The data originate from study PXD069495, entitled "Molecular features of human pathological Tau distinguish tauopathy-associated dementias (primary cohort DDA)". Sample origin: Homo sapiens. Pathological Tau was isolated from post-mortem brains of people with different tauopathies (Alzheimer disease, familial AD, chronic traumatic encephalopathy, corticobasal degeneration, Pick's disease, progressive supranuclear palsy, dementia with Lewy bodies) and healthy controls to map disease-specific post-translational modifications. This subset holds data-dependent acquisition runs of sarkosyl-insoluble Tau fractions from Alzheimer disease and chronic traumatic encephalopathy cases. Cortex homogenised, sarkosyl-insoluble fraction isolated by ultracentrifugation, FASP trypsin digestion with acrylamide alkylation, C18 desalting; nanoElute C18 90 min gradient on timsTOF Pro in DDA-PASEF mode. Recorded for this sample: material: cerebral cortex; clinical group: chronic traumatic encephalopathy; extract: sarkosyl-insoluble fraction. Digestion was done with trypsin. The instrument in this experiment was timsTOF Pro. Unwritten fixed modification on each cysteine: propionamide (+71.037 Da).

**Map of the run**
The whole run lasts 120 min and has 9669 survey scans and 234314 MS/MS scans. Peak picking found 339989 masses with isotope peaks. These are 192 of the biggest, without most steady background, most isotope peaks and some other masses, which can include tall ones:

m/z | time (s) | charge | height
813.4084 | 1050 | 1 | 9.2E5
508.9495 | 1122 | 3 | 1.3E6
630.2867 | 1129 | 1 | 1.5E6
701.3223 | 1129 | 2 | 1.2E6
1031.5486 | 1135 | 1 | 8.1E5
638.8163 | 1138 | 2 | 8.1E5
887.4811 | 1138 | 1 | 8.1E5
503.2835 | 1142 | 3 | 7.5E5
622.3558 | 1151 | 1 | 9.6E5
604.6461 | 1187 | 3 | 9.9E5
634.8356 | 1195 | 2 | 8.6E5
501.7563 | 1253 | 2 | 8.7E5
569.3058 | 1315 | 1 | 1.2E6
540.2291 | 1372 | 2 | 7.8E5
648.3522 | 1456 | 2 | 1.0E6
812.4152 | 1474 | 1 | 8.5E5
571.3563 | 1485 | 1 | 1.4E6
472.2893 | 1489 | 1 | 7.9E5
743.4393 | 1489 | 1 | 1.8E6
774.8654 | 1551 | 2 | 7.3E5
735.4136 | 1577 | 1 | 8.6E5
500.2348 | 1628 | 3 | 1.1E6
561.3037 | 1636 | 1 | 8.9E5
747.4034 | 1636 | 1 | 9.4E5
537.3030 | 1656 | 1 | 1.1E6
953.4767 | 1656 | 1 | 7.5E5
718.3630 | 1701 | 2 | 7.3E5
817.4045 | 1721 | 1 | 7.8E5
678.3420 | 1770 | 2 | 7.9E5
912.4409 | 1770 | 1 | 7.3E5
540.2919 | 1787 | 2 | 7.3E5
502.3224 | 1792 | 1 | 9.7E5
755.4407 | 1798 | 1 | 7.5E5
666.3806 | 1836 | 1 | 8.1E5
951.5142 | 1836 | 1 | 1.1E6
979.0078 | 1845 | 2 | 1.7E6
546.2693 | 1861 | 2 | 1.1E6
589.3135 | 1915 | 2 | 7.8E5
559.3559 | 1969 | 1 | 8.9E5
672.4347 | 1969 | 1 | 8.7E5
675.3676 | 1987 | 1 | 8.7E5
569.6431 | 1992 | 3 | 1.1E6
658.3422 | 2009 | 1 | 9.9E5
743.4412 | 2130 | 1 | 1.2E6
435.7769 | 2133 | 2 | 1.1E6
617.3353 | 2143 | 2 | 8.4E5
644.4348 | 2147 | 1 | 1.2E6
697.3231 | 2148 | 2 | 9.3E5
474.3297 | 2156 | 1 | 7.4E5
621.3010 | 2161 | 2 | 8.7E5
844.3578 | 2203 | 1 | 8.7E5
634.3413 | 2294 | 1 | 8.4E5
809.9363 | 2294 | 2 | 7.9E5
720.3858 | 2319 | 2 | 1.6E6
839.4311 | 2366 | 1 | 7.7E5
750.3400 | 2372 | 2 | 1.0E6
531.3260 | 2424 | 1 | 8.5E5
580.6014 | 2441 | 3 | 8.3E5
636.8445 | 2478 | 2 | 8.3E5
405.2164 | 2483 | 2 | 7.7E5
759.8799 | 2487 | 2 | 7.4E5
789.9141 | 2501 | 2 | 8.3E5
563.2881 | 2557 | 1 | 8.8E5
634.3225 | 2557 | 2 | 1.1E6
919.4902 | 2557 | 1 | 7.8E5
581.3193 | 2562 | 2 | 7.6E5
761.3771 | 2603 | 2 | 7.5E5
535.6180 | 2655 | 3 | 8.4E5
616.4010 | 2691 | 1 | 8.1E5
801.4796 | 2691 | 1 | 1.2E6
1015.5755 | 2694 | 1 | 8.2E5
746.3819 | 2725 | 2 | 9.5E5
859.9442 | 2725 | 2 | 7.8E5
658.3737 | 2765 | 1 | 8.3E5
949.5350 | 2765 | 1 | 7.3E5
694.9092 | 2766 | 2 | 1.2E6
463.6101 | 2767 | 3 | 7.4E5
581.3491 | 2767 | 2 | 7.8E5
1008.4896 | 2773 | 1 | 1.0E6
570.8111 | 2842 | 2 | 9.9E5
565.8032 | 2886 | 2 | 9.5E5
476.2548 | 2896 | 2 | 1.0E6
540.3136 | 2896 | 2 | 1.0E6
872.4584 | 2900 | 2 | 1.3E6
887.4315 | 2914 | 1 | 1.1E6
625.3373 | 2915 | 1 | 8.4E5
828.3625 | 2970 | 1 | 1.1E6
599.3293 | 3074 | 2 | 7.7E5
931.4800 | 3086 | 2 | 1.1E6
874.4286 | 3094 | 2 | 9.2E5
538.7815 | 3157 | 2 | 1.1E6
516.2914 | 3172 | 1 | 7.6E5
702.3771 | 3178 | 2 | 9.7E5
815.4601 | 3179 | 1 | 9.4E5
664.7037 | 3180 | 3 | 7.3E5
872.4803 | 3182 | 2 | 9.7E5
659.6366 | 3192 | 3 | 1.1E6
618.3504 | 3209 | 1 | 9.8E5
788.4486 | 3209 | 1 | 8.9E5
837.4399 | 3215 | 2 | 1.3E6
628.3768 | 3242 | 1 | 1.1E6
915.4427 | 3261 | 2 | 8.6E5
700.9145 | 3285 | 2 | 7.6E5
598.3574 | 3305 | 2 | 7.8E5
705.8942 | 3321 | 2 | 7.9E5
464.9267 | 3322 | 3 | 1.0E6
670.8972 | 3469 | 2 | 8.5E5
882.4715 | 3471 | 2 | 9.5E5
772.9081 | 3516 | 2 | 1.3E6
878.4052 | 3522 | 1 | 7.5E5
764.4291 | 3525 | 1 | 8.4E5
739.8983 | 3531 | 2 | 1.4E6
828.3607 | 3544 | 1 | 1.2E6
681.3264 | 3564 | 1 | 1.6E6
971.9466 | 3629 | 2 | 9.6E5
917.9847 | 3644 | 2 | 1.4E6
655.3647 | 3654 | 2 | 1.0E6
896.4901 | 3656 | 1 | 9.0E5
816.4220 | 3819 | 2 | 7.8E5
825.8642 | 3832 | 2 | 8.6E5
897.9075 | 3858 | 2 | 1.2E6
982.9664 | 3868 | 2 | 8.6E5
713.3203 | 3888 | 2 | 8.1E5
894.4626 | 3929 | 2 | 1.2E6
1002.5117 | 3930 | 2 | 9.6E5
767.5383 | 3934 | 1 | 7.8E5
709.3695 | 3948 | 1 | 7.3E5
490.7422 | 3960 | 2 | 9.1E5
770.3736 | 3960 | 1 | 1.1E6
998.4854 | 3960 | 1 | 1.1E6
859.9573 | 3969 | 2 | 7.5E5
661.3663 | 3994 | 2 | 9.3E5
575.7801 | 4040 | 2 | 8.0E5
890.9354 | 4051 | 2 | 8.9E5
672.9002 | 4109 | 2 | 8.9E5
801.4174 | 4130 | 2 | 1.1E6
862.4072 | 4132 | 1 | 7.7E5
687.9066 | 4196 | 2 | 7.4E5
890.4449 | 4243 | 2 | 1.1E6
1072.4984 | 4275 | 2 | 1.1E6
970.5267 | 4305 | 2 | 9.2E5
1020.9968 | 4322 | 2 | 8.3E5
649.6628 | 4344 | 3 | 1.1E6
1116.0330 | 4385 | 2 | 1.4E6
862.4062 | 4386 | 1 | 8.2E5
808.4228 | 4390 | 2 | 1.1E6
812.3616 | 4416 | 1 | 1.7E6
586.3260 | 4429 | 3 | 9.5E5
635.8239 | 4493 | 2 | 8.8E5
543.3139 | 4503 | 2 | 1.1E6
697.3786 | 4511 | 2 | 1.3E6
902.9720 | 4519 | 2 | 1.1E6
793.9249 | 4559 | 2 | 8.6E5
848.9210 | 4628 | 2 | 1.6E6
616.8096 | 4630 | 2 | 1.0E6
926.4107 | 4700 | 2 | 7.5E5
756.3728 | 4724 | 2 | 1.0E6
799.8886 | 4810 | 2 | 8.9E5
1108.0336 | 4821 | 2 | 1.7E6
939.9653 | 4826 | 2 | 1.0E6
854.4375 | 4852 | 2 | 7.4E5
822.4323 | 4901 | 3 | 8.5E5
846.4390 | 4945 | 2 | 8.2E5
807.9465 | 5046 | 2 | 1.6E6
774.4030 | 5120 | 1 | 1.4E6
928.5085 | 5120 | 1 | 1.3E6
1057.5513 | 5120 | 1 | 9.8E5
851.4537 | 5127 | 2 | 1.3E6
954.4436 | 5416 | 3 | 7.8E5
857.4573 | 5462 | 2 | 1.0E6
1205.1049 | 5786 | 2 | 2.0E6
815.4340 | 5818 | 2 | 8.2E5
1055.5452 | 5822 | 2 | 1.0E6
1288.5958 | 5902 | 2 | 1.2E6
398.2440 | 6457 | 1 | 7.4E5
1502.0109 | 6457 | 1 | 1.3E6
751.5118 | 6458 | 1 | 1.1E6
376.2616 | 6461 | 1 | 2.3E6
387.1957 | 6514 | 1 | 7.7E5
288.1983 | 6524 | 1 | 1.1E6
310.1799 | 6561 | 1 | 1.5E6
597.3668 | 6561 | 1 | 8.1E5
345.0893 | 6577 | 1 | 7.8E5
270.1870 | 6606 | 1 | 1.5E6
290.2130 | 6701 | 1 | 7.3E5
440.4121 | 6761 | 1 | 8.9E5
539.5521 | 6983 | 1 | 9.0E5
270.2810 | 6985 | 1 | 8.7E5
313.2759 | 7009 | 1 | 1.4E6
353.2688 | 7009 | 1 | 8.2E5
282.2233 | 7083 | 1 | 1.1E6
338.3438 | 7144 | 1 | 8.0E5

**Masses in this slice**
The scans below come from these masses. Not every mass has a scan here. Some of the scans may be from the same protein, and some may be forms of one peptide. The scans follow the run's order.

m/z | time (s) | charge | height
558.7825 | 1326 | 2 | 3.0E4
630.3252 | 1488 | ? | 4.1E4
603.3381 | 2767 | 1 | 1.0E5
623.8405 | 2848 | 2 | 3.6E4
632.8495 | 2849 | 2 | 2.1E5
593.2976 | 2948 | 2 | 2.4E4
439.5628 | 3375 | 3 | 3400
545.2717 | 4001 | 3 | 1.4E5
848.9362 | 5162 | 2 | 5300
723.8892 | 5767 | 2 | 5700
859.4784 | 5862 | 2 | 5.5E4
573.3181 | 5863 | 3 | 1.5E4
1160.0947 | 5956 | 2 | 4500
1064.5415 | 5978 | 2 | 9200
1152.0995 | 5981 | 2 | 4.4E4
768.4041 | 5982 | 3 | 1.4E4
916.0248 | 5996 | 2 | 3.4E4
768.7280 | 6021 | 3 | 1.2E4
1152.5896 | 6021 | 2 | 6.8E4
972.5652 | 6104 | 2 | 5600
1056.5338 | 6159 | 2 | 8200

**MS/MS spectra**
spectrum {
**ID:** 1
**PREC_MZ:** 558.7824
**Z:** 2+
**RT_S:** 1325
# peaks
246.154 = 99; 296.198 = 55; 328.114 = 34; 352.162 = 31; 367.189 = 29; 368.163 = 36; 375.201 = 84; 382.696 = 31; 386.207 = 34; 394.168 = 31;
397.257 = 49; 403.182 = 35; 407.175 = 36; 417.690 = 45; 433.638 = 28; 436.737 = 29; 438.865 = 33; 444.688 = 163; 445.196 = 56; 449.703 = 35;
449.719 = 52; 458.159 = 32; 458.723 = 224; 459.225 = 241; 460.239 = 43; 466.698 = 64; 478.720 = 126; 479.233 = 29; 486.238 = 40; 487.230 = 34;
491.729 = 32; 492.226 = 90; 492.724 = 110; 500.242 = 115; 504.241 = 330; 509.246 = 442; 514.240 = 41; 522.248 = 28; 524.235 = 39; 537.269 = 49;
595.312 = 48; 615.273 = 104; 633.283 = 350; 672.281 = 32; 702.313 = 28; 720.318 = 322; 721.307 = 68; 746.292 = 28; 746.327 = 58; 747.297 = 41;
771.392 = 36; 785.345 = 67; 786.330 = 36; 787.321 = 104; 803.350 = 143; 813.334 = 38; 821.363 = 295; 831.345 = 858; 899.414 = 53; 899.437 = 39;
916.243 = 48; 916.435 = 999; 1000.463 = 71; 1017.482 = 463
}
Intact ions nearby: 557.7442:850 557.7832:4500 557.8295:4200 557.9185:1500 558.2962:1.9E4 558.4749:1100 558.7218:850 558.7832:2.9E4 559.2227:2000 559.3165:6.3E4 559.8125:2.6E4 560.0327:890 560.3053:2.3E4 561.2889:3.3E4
Peptide: VTLT(-h2o)SEEEAR (90%)
Protein: L-lactate dehydrogenase A chain (LDHA, P00338)
Explained peaks: {"246.154": "y2", "296.198": "b3-H2O", "375.201": "y3", "449.719": "y8-H2O^2", "458.723": "y8^2", "459.225": "y8^2 13C", "486.238": "y4-H2O", "500.242": "y9-H2O^2", "504.241": "y4", "509.246": "y9^2", "595.312": "b6-H2O", "615.273": "y5-H2O", "633.283": "y5", "702.313": "y6-H2O", "720.318": "y6", "785.345": "y7-H2O", "786.330": "y7-NH3", "803.350": "y7", "899.414": "y8-NH3", "916.435": "y8", "1000.463": "y9-NH3", "1017.482": "y9"}

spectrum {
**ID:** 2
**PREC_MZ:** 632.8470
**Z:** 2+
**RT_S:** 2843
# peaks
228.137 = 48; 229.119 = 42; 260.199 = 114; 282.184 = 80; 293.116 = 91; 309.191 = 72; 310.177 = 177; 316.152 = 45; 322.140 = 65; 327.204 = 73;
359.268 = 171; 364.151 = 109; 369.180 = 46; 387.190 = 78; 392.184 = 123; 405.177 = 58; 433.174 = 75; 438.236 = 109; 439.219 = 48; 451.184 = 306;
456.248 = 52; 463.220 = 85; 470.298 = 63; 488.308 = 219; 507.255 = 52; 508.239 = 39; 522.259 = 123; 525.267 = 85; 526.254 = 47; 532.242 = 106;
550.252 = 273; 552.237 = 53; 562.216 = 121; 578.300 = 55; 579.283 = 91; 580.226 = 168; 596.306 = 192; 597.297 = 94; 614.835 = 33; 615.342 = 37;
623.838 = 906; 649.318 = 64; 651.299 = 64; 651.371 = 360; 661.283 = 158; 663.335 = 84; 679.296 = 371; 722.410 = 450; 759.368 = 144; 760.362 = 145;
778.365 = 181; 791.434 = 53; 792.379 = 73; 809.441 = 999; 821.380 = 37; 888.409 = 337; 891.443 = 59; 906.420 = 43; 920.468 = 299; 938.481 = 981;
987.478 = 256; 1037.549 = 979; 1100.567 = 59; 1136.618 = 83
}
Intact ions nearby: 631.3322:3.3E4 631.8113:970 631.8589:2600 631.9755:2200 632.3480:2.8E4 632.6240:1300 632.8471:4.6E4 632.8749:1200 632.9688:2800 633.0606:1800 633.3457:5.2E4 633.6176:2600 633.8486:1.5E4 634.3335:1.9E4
Peptide: QVVESAYEVIK (99%)
Protein: L-lactate dehydrogenase A chain (LDHA, P00338)
Explained peaks: {"228.137": "b2", "229.119": "VE internal", "260.199": "y2", "293.116": "YE internal", "309.191": "b3-H2O", "310.177": "b3-NH3", "316.152": "VES internal", "322.140": "SAY internal", "327.204": "b3", "359.268": "y3", "364.151": "AYE internal", "387.190": "VESA internal", "392.184": "YEV internal", "438.236": "b4-H2O", "439.219": "b4-NH3", "451.184": "ESAY internal", "456.248": "b4", "463.220": "AYEV internal", "470.298": "y4-H2O", "488.308": "y4", "525.267": "b5-H2O", "526.254": "b5-NH3", "596.306": "b6-H2O", "597.297": "b6-NH3", "623.838": "parent-H2O^2", "651.371": "y5", "722.410": "y6", "759.368": "b7-H2O", "760.362": "b7-NH3", "791.434": "y7-H2O", "809.441": "y7", "888.409": "b8-H2O", "906.420": "b8", "920.468": "y8-H2O", "938.481": "y8", "987.478": "b9-H2O", "1037.549": "y9", "1100.567": "b10-H2O", "1136.618": "y10"}

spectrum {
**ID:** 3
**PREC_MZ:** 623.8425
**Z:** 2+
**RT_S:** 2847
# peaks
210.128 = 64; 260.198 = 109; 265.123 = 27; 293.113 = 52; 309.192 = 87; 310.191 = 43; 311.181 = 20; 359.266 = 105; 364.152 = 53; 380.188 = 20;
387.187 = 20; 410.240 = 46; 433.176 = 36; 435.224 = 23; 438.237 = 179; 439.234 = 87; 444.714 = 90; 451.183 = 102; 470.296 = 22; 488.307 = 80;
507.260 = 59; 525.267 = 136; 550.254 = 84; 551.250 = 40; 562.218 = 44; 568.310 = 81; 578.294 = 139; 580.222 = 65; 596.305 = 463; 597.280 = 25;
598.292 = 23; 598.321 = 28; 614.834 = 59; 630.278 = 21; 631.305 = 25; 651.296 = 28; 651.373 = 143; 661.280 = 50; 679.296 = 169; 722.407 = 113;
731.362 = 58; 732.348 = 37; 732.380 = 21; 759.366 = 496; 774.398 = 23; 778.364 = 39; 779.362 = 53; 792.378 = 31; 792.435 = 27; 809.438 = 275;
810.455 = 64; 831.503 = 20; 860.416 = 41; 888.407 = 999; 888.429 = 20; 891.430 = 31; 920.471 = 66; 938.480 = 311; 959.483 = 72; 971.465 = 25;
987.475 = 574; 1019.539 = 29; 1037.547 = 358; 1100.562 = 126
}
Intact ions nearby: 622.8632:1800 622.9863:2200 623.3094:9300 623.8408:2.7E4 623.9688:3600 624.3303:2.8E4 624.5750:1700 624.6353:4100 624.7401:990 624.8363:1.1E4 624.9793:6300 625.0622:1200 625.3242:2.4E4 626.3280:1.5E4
Peptide: none found

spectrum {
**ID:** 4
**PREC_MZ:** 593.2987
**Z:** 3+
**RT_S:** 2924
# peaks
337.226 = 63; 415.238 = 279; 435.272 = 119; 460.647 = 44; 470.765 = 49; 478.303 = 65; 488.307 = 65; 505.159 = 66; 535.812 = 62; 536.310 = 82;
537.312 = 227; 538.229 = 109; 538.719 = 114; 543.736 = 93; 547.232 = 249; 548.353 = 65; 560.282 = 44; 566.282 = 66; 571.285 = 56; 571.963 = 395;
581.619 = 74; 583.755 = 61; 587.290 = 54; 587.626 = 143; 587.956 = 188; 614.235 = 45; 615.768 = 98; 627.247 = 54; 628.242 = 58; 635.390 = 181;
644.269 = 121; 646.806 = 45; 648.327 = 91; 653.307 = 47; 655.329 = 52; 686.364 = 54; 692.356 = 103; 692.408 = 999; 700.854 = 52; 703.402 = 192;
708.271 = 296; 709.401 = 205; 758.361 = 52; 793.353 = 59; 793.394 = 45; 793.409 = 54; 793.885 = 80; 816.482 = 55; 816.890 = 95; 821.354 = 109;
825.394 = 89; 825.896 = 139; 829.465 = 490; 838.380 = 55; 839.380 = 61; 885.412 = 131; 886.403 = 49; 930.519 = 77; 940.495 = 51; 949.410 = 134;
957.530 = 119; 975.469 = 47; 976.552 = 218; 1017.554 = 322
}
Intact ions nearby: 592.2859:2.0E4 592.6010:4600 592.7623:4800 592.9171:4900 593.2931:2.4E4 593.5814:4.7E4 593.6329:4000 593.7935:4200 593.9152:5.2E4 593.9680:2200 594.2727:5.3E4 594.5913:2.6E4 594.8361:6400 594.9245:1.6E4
Peptide: KGEM(ox)MDLQHGSLFLR (55%); alternatively KGEMM(ox)DLQHGSLFLR (45%)
The doubt is over which residue is modified.
Protein: L-lactate dehydrogenase A chain (LDHA, P00338)
Explained peaks (top candidate): {"415.238": "y7^2", "435.272": "y3", "535.812": "y9^2", "536.310": "y9^2 13C", "543.736": "b9^2", "548.353": "y4", "571.963": "parent-CH4SO^3", "587.290": "parent-H2O^3", "587.626": "parent-NH3^3", "587.956": "parent-NH3^3 13C", "615.768": "b11^2", "635.390": "y5", "644.269": "b6-CH4SO", "692.408": "y6", "708.271": "b6", "793.394": "y14-CH4SO^2", "816.890": "y14-NH3^2", "821.354": "b7", "825.394": "y14^2", "825.896": "y14^2 13C", "829.465": "y7", "885.412": "b8-CH4SO", "940.495": "y8-NH3", "949.410": "b8", "957.530": "y8"}

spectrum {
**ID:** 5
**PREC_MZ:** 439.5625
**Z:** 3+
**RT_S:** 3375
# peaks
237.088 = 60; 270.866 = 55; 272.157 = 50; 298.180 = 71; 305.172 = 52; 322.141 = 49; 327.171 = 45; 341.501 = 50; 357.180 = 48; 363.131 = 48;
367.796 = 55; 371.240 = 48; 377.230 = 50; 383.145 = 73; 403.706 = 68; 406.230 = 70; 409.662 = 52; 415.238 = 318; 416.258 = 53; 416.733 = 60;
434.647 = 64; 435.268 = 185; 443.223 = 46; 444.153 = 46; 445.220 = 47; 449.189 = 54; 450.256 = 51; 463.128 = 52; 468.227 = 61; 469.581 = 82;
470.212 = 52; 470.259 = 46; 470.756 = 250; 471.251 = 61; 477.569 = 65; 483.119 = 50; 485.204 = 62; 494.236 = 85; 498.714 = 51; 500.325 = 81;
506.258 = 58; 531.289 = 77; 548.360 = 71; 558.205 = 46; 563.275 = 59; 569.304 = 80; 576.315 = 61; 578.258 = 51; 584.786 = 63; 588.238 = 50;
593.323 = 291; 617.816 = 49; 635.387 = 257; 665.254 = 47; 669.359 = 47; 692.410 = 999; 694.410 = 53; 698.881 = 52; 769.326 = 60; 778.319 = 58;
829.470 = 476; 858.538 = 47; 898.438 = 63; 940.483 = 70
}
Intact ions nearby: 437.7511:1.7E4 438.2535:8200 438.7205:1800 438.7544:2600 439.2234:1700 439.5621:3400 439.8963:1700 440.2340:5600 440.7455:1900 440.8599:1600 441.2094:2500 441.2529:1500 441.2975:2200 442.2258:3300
Peptide: MDLQHGSLFLR (99%)
Protein: L-lactate dehydrogenase A chain (LDHA, P00338)
Explained peaks: {"357.180": "DLQ internal", "406.230": "y7-H2O^2", "415.238": "y7^2", "435.268": "y3", "470.212": "b4-H2O", "470.259": "y8-H2O^2", "470.756": "y8-NH3^2", "494.236": "DLQH internal", "548.360": "y4", "563.275": "b10-NH3^2", "593.323": "y10^2", "635.387": "y5", "692.410": "y6", "769.326": "b7", "829.470": "y7"}

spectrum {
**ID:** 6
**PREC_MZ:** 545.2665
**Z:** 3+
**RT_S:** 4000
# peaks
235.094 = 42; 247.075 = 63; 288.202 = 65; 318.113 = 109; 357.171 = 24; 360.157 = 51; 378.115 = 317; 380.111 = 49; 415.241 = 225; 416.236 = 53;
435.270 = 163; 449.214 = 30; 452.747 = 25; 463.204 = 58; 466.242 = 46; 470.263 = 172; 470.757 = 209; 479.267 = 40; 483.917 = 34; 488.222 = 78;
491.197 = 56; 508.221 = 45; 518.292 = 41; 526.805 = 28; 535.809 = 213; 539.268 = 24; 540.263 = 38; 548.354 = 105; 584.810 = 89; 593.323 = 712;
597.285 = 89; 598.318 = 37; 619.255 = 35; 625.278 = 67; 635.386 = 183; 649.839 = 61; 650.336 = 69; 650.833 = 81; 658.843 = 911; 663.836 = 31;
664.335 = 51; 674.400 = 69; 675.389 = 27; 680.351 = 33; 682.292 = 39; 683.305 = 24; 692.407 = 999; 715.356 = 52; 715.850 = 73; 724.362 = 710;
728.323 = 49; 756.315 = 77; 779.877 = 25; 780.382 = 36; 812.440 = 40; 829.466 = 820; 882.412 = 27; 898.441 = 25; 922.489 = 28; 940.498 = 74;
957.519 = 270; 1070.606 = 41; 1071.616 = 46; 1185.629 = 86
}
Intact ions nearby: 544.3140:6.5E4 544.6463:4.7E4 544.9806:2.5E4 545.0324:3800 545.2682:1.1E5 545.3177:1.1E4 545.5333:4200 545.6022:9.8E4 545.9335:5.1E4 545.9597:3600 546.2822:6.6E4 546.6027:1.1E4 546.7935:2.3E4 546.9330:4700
Compared with scan 5, the neutral mass is about 317.11 Da heavier. Recurring here: scan 5's y3, y4, y5, y6, y7, y7^2 and y10^2.
Peptide: GEMMDLQHGSLFLR (99%)
Protein: L-lactate dehydrogenase A chain (LDHA, P00338)
Explained peaks: {"247.075": "MD internal", "288.202": "y2", "318.113": "b3", "360.157": "MDL internal", "378.115": "MMD internal", "415.241": "y7^2", "435.270": "y3", "470.263": "y8-H2O^2", "470.757": "y8-NH3^2", "479.267": "y8^2", "491.197": "b9-H2O^2", "526.805": "y9-H2O^2", "535.809": "y9^2", "539.268": "parent-H2O^3", "548.354": "y4", "584.810": "y10-NH3^2", "593.323": "y10^2", "635.386": "y5", "649.839": "y11-H2O^2", "650.336": "y11-NH3^2", "650.833": "y11-NH3^2 13C", "658.843": "y11^2", "674.400": "y6-H2O", "675.389": "y6-NH3", "692.407": "y6", "715.356": "y12-H2O^2", "715.850": "y12-NH3^2", "724.362": "y12^2", "779.877": "y13-H2O^2", "780.382": "y13-H2O^2 13C", "812.440": "y7-NH3", "829.466": "y7", "940.498": "y8-NH3", "957.519": "y8", "1070.606": "y9", "1071.616": "y9 13C", "1185.629": "y10"}

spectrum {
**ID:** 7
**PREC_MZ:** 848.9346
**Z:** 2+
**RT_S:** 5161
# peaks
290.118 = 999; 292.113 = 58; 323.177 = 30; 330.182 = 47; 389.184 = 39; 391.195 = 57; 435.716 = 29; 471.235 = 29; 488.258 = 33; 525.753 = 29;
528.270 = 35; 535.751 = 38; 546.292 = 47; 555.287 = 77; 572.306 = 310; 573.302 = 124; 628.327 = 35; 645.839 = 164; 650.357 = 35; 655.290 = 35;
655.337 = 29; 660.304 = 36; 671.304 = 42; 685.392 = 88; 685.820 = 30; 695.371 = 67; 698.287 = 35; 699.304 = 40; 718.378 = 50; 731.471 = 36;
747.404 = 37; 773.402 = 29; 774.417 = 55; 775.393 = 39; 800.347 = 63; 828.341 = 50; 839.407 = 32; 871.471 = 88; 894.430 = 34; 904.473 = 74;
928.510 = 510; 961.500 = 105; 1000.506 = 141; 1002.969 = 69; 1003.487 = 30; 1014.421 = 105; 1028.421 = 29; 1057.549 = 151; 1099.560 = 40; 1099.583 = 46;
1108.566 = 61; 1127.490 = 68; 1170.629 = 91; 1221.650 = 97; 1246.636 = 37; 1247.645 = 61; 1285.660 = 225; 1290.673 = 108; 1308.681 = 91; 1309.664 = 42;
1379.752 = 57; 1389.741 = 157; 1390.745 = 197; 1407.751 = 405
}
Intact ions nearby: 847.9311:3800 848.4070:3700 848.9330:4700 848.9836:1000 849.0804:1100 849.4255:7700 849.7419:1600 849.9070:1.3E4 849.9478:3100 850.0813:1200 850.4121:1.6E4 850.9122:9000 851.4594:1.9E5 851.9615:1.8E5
Peptide: GLYGIKDDVFLSVPC (99%)
Protein: L-lactate dehydrogenase A chain (LDHA, P00338)
Explained peaks: {"290.118": "y2", "389.184": "y3", "391.195": "b4", "645.839": "b12-H2O^2", "695.371": "b13-H2O^2", "747.404": "b7", "961.500": "b9", "1108.566": "b10", "1221.650": "b11", "1290.673": "b12-H2O", "1308.681": "b12", "1379.752": "a13", "1389.741": "b13-H2O", "1390.745": "b13-H2O 13C", "1407.751": "b13"}

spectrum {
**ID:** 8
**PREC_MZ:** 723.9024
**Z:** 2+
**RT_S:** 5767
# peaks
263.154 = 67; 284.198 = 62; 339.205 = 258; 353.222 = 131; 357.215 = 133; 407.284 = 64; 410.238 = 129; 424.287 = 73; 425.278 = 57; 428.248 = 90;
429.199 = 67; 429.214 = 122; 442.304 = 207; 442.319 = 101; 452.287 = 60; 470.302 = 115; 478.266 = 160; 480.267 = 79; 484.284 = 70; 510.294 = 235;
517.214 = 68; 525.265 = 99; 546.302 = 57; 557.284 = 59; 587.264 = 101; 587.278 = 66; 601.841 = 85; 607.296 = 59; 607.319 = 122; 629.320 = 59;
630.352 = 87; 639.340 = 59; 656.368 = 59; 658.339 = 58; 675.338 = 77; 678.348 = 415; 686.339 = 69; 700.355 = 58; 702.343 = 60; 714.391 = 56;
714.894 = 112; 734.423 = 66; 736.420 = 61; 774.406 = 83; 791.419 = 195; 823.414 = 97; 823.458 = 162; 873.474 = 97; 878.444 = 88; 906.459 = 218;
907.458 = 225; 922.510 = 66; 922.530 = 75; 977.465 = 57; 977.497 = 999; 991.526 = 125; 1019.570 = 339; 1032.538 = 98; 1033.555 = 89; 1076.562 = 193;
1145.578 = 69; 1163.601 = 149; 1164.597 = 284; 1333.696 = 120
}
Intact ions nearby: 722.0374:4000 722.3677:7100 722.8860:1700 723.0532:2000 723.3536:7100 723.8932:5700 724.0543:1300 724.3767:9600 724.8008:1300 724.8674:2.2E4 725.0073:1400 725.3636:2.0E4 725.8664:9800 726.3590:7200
Peptide: IGLSVADLAESIMK (99%)
Protein: L-lactate dehydrogenase A chain (LDHA, P00338)
Explained peaks: {"284.198": "b3", "353.222": "b4-H2O", "357.215": "GLSV internal", "429.199": "DLAE internal", "442.304": "a5", "452.287": "b5-H2O", "470.302": "b5", "478.266": "y4", "607.319": "y5", "656.368": "b7", "658.339": "y13-H2O^2", "678.348": "y6", "714.894": "parent-H2O^2", "774.406": "y7-NH3", "791.419": "y7", "906.459": "y8", "907.458": "y8 13C", "977.497": "y9", "1076.562": "y10", "1145.578": "y11-H2O", "1163.601": "y11", "1333.696": "y13"}

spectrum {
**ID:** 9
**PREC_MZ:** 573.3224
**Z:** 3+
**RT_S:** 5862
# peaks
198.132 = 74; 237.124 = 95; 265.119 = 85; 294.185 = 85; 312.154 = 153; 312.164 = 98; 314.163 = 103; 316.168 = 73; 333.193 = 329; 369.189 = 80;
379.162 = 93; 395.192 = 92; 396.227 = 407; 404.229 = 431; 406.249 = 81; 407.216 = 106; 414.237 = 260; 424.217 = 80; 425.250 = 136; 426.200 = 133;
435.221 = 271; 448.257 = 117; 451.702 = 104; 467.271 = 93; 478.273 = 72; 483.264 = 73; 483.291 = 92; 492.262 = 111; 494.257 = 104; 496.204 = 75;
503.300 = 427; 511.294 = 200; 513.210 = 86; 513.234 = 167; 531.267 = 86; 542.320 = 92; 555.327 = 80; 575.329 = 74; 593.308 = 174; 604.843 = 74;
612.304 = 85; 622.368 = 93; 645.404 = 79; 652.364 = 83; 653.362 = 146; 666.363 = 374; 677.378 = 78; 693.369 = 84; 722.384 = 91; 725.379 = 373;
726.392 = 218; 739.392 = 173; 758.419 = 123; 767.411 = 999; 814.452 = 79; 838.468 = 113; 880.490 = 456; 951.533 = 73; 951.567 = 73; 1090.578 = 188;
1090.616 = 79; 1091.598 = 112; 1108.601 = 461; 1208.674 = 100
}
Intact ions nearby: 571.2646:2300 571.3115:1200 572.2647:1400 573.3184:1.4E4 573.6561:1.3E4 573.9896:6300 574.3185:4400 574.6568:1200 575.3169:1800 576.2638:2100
Peptide: IVSNPVDILTYVAWK (99%)
Protein: L-lactate dehydrogenase A chain (LDHA, P00338) (or a close relative)
Explained peaks: {"237.124": "TY-CO internal", "265.119": "TY internal", "312.154": "PVD internal", "316.168": "y2-NH3", "333.193": "y2", "396.227": "b4-H2O", "404.229": "y3", "414.237": "b4", "426.200": "NPVD internal", "483.291": "a5", "494.257": "b5-NH3", "503.300": "y4", "511.294": "b5", "666.363": "y5", "725.379": "b7", "767.411": "y6", "838.468": "b8", "880.490": "y7", "951.567": "b9", "1090.578": "y9-H2O", "1091.598": "y9-NH3", "1108.601": "y9"}

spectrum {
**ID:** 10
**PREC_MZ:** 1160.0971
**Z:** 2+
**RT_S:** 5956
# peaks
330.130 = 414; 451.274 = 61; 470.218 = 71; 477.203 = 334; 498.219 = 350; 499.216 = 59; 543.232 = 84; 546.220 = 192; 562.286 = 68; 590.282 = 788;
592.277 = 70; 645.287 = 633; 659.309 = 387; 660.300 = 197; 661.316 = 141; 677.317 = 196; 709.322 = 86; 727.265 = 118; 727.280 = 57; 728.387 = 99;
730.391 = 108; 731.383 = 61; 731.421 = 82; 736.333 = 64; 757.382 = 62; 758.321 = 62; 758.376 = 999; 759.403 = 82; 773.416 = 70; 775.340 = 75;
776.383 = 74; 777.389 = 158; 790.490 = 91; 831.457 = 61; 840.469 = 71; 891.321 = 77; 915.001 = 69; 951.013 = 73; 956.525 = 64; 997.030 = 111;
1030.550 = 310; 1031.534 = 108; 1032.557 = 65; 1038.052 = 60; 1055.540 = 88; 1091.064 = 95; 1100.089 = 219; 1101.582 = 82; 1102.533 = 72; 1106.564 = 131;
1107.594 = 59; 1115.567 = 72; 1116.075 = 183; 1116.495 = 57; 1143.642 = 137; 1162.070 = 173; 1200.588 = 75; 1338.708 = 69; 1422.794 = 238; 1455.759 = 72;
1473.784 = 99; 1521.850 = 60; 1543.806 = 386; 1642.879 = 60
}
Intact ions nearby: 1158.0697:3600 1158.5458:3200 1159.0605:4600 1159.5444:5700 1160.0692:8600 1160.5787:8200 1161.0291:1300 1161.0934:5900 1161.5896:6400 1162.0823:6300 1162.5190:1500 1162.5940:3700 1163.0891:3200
Peptide: DDVFLSVP(ox)CILGQNGISDLVK (40%); alternatively anything else (60%)
Protein: L-lactate dehydrogenase A chain (LDHA, P00338), if the peptide is right
Explained peaks: {"330.130": "b3", "477.203": "b4", "562.286": "a5", "590.282": "b5", "659.309": "b6-H2O", "677.317": "b6", "731.421": "y7", "758.376": "b7-H2O", "776.383": "b7", "1030.550": "y10", "1143.642": "y11", "1543.806": "y14", "1642.879": "y15"}

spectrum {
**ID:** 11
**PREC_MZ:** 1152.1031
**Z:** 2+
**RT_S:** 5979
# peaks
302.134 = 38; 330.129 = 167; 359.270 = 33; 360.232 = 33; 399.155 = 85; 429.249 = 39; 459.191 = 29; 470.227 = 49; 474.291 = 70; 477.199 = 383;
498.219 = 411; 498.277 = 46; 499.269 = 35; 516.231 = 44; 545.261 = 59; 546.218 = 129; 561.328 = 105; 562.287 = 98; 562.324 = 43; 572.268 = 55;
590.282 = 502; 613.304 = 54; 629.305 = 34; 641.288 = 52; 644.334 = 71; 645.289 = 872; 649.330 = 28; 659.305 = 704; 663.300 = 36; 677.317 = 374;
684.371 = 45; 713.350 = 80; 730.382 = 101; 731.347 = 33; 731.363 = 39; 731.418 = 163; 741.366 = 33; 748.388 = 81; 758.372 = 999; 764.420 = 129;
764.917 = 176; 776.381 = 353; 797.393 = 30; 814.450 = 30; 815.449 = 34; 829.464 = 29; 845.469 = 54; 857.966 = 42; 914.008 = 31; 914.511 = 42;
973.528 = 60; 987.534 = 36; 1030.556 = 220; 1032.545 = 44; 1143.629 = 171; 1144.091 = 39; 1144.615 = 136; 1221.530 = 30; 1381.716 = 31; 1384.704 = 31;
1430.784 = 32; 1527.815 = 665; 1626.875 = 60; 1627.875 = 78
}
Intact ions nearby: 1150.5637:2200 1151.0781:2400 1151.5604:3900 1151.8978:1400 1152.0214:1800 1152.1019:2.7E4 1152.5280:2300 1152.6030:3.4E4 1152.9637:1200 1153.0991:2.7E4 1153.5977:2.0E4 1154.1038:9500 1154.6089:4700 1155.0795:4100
Peptide: DDVFLSVPCILGQNGISDLVK (99%)
Protein: L-lactate dehydrogenase A chain (LDHA, P00338)
Explained peaks: {"302.134": "a3", "330.129": "b3", "359.270": "y3", "459.191": "b4-H2O", "474.291": "y4", "477.199": "b4", "561.328": "y5", "562.287": "a5", "572.268": "b5-H2O", "590.282": "b5", "659.305": "b6-H2O", "677.317": "b6", "731.418": "y7", "748.388": "a7", "758.372": "b7-H2O", "764.420": "y14^2", "764.917": "y14^2 13C", "776.381": "b7", "845.469": "y8", "914.008": "y17^2", "914.511": "y17^2 13C", "973.528": "y9", "987.534": "y18^2", "1030.556": "y10", "1143.629": "y11", "1430.784": "y13", "1527.815": "y14", "1626.875": "y15", "1627.875": "y15 13C"}

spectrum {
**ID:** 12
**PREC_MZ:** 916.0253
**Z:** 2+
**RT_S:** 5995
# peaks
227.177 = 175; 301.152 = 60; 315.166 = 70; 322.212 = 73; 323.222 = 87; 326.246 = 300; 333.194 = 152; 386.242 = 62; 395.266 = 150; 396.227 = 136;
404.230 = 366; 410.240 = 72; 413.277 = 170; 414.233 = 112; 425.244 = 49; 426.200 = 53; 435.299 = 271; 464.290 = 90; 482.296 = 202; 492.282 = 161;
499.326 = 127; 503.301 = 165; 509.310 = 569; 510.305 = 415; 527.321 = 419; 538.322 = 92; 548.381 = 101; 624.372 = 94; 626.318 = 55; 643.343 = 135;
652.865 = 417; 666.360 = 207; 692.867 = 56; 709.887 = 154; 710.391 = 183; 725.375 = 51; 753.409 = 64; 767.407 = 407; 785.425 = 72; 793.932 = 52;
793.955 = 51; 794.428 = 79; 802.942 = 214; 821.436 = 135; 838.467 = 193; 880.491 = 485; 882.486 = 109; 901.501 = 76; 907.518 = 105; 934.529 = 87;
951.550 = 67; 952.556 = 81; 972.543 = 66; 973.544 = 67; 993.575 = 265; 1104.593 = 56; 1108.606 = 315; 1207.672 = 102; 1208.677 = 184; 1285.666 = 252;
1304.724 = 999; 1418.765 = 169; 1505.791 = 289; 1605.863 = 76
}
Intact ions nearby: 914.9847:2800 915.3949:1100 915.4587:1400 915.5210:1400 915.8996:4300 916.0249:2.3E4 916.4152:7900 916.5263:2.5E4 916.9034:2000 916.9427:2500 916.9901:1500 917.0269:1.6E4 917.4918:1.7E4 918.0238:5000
Compared with scan 9, this peptide measures about 113.09 Da heavier. The peaks in common include scan 9's y2, y3, y4, y5, y6, y7 and y9. Moved by the same mass: scan 9's b4 to 527.321 (b5 here), b5 to 624.372 (b6 here), b7 to 838.467 (b8 here), b8 to 951.550 (b9 here).
Peptide: LIVSNPVDILTYVAWK (80%); alternatively IIVSNPVDILTYVAWK (20%)
The sequence fits with Ile and with Leu.
Protein: L-lactate dehydrogenase A chain (LDHA, P00338) (or a close relative)
Explained peaks (top candidate): {"227.177": "b2", "301.152": "VSN internal", "326.246": "b3", "333.194": "y2", "395.266": "b4-H2O", "404.230": "y3", "413.277": "b4", "414.233": "IVSN internal", "426.200": "NPVD internal", "499.326": "a5", "503.301": "y4", "509.310": "b5-H2O", "527.321": "b5", "538.322": "PVDIL internal", "624.372": "b6", "652.865": "y11^2", "666.360": "y5", "709.887": "y12^2", "710.391": "y12^2 13C", "753.409": "y13^2", "767.407": "y6", "793.932": "y14-H2O^2", "794.428": "y14-NH3^2", "802.942": "y14^2", "821.436": "b8-NH3", "838.467": "b8", "880.491": "y7", "907.518": "parent-NH3^2", "934.529": "b9-NH3", "951.550": "b9", "993.575": "y8", "1108.606": "y9", "1207.672": "y10", "1304.724": "y11", "1418.765": "y12", "1505.791": "y13"}

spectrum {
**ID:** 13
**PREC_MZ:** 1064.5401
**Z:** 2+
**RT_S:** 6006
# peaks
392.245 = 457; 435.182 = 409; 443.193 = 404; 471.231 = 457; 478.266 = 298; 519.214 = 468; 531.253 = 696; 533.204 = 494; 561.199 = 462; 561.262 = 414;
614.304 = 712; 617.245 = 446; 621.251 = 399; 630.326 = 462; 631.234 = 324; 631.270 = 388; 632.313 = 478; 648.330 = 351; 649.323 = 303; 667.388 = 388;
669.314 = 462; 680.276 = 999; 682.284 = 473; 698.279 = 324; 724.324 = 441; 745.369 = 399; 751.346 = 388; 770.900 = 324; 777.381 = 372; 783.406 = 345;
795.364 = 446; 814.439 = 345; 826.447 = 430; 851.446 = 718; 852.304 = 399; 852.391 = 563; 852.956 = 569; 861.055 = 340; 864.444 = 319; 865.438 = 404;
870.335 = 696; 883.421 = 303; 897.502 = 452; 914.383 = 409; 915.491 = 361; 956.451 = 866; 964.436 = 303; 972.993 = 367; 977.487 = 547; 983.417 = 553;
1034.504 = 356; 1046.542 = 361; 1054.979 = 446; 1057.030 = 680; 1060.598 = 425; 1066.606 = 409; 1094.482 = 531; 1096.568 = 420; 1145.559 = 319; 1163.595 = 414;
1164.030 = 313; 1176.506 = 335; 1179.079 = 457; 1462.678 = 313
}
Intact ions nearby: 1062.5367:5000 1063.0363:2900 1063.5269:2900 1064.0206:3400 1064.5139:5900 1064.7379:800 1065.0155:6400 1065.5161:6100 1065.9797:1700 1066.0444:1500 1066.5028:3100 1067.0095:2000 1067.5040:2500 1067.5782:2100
Peptide: GYTSW(ox)AIGLSVADLAESIMK (35%); alternatively anything else (65%)
Protein: L-lactate dehydrogenase A chain (LDHA, P00338), if the peptide is right
Explained peaks: {"478.266": "y4", "630.326": "y12-NH3^2", "682.284": "b6", "795.364": "b7", "851.446": "y16-H2O^2", "852.391": "b8", "977.487": "y9", "1034.504": "b10-H2O", "1163.595": "y11"}

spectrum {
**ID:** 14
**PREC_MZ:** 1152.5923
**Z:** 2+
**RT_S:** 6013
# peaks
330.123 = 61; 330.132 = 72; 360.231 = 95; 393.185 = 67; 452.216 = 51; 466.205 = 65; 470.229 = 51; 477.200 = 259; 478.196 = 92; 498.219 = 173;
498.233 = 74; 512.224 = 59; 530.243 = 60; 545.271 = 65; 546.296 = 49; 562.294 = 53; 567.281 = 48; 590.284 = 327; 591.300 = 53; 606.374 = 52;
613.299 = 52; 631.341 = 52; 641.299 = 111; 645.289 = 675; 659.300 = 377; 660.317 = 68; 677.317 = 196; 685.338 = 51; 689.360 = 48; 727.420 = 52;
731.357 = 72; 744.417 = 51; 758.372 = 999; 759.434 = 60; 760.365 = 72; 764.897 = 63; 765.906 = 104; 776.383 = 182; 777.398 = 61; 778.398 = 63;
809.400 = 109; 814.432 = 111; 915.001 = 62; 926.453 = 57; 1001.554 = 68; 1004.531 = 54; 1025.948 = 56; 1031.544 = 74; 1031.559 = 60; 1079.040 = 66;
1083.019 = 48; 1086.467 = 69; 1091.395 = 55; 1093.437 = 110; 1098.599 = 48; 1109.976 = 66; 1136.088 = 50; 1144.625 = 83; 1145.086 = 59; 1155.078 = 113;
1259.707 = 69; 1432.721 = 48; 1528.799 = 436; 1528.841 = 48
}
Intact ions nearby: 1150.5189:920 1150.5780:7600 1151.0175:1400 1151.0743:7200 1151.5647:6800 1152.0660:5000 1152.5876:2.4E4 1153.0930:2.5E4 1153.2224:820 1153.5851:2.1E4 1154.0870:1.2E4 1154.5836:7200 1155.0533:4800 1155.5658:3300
Compared with scan 11, the neutral mass is about 0.98 Da heavier. Shared peaks include that scan's b3, b4, b5, b6 and b7. Moved by the same mass, divided by the ion's charge: scan 11's y10 to 1031.544, y11 to 1144.625, y14 to 1528.799, y14^2 to 764.897.
Peptide: DDVFLSVPCILGQN(deam)GISDLVK (85%); alternatively anything else (15%)
Protein: L-lactate dehydrogenase A chain (LDHA, P00338)
Explained peaks: {"330.132": "b3", "360.231": "VFL internal", "477.200": "b4", "590.284": "b5", "659.300": "b6-H2O", "677.317": "b6", "758.372": "b7-H2O", "764.897": "y14^2", "776.383": "b7", "814.432": "y15^2", "1031.544": "y10", "1144.625": "y11", "1528.799": "y14"}

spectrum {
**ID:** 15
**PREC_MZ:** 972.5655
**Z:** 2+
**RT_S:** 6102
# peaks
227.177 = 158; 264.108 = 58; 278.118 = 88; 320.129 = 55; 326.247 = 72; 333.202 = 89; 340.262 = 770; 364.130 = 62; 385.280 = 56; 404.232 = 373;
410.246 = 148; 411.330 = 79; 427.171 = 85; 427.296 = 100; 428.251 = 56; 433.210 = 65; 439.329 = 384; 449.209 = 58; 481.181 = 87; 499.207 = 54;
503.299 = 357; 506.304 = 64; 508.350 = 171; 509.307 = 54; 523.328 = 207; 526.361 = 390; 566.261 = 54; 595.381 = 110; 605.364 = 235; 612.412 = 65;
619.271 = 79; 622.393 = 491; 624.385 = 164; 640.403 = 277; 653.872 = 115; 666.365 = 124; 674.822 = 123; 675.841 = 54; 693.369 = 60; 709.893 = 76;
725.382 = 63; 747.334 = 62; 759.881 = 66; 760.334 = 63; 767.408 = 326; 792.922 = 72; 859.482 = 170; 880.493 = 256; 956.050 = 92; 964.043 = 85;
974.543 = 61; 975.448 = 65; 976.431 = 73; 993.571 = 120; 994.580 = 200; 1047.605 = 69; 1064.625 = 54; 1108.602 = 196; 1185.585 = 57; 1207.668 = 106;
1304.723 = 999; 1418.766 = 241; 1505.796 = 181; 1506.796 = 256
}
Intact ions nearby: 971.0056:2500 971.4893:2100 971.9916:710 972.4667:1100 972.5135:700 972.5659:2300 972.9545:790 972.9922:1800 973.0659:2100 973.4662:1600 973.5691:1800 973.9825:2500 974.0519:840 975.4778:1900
Relative to scan 9, this peptide measures about 226.17 Da heavier. Recurring here: scan 9's y3, y4, y5, y6, y7 and y9. Shifted by that mass: scan 9's b4 to 640.403 (b6 here), b8 to 1064.625 (b10 here).
Peptide: LLIVSNPVDILTYVAWK (98%)
Protein: L-lactate dehydrogenase A chain (LDHA, P00338) (or a close relative)
Explained peaks: {"227.177": "b2", "340.262": "b3", "404.232": "y3", "439.329": "b4", "503.299": "y4", "508.350": "b5-H2O", "526.361": "b5", "612.412": "a6", "622.393": "b6-H2O", "640.403": "b6", "666.365": "y5", "709.893": "y12^2", "767.408": "y6", "859.482": "y15^2", "880.493": "y7", "964.043": "parent-NH3^2", "993.571": "y8", "1047.605": "b10-NH3", "1064.625": "b10", "1108.602": "y9", "1207.668": "y10", "1304.723": "y11", "1418.766": "y12", "1505.796": "y13", "1506.796": "y13 13C"}
Further peaks fit a co-eluting peptide: DGFLADQLDPIYVAYNM, charge 2, m/z 972.96; its peaks: b4 433.210, b6 619.271, b7 747.334, y6 760.334, b9 975.448, b11 1185.585

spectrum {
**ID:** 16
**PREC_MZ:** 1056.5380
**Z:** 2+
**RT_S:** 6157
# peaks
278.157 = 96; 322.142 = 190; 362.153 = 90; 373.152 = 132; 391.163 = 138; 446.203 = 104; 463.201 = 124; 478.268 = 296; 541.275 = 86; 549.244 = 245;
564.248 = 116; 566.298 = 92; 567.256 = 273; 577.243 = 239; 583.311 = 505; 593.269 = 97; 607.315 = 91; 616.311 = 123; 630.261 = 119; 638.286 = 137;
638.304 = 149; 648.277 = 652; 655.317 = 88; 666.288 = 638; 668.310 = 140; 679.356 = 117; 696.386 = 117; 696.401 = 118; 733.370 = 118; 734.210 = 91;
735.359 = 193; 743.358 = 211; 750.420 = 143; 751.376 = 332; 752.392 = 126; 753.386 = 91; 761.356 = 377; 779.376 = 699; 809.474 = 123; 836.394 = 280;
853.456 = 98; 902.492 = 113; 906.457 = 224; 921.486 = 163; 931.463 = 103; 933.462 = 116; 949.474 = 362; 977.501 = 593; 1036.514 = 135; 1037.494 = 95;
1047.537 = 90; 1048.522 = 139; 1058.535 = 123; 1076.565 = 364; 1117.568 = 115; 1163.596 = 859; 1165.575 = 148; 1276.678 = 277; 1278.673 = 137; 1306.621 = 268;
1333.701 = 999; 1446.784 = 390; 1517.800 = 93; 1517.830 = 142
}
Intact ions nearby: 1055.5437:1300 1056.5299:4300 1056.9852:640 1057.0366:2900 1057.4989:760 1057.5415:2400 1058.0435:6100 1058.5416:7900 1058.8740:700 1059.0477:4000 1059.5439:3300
Compared with scan 8, the neutral mass is about 665.27 Da heavier. Shared peaks include scan 8's y4, y5, y8, y9, y10, y11 and y13. Shifted by that mass: that scan's b3 to 949.474 (b9 here).
Peptide: GYTSWAIGLSVADLAESIMK (99%)
Protein: L-lactate dehydrogenase A chain (LDHA, P00338)
Explained peaks: {"278.157": "y2", "322.142": "b3", "391.163": "b4-H2O", "446.203": "TSWA internal", "478.268": "y4", "577.243": "b5-H2O", "607.315": "y5", "648.277": "b6-H2O", "666.288": "b6", "750.420": "y15-H2O^2", "751.376": "a7", "761.356": "b7-H2O", "779.376": "b7", "836.394": "b8", "906.457": "y8", "921.486": "a9", "931.463": "b9-H2O", "949.474": "b9", "977.501": "y9", "1036.514": "b10", "1047.537": "parent-H2O^2", "1058.535": "y10-H2O", "1076.565": "y10", "1117.568": "b11-H2O", "1163.596": "y11", "1276.678": "y12", "1333.701": "y13", "1446.784": "y14", "1517.830": "y15"}

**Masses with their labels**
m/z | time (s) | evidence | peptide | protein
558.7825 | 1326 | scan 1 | VTLT(-h2o)SEEEAR | LDHA
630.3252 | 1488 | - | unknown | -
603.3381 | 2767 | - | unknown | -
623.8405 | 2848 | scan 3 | unknown | -
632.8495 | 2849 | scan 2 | QVVESAYEVIK | LDHA
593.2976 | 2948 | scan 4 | KGEM(ox)MDLQHGSLFLR (site uncertain) | LDHA
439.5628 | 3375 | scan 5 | MDLQHGSLFLR | LDHA
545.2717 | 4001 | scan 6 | GEMMDLQHGSLFLR | LDHA
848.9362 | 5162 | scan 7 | GLYGIKDDVFLSVPC | LDHA
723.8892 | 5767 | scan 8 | IGLSVADLAESIMK | LDHA
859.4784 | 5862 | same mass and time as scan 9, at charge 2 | IVSNPVDILTYVAWK | LDHA (or a close relative)
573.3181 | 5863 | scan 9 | IVSNPVDILTYVAWK | LDHA (or a close relative)
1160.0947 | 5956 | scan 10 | DDVFLSVP(ox)CILGQNGISDLVK (only a guess) | LDHA, if the peptide is right
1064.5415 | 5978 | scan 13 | GYTSW(ox)AIGLSVADLAESIMK (only a guess) | LDHA, if the peptide is right
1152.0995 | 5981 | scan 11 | DDVFLSVPCILGQNGISDLVK | LDHA
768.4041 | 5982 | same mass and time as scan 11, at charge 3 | DDVFLSVPCILGQNGISDLVK | LDHA
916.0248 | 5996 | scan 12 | LIVSNPVDILTYVAWK (I or L uncertain) | LDHA (or a close relative)
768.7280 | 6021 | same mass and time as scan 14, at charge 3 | DDVFLSVPCILGQN(deam)GISDLVK | LDHA
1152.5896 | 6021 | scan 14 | DDVFLSVPCILGQN(deam)GISDLVK | LDHA
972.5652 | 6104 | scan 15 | LLIVSNPVDILTYVAWK | LDHA (or a close relative)
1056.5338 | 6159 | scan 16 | GYTSWAIGLSVADLAESIMK | LDHA

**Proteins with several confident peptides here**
- Scans 1, 2, 4, 5, 6, 7, 8, 9, 11, 12, 14, 15 and 16: 12 peptides of L-lactate dehydrogenase A chain (LDHA, P00338). These scans cover residues 59-73, 133-149, 233-243, 246-265 and 279-315 of its 332 residues. 3 of the peptides could also come from a close relative. Scans 10 and 13 may belong here too.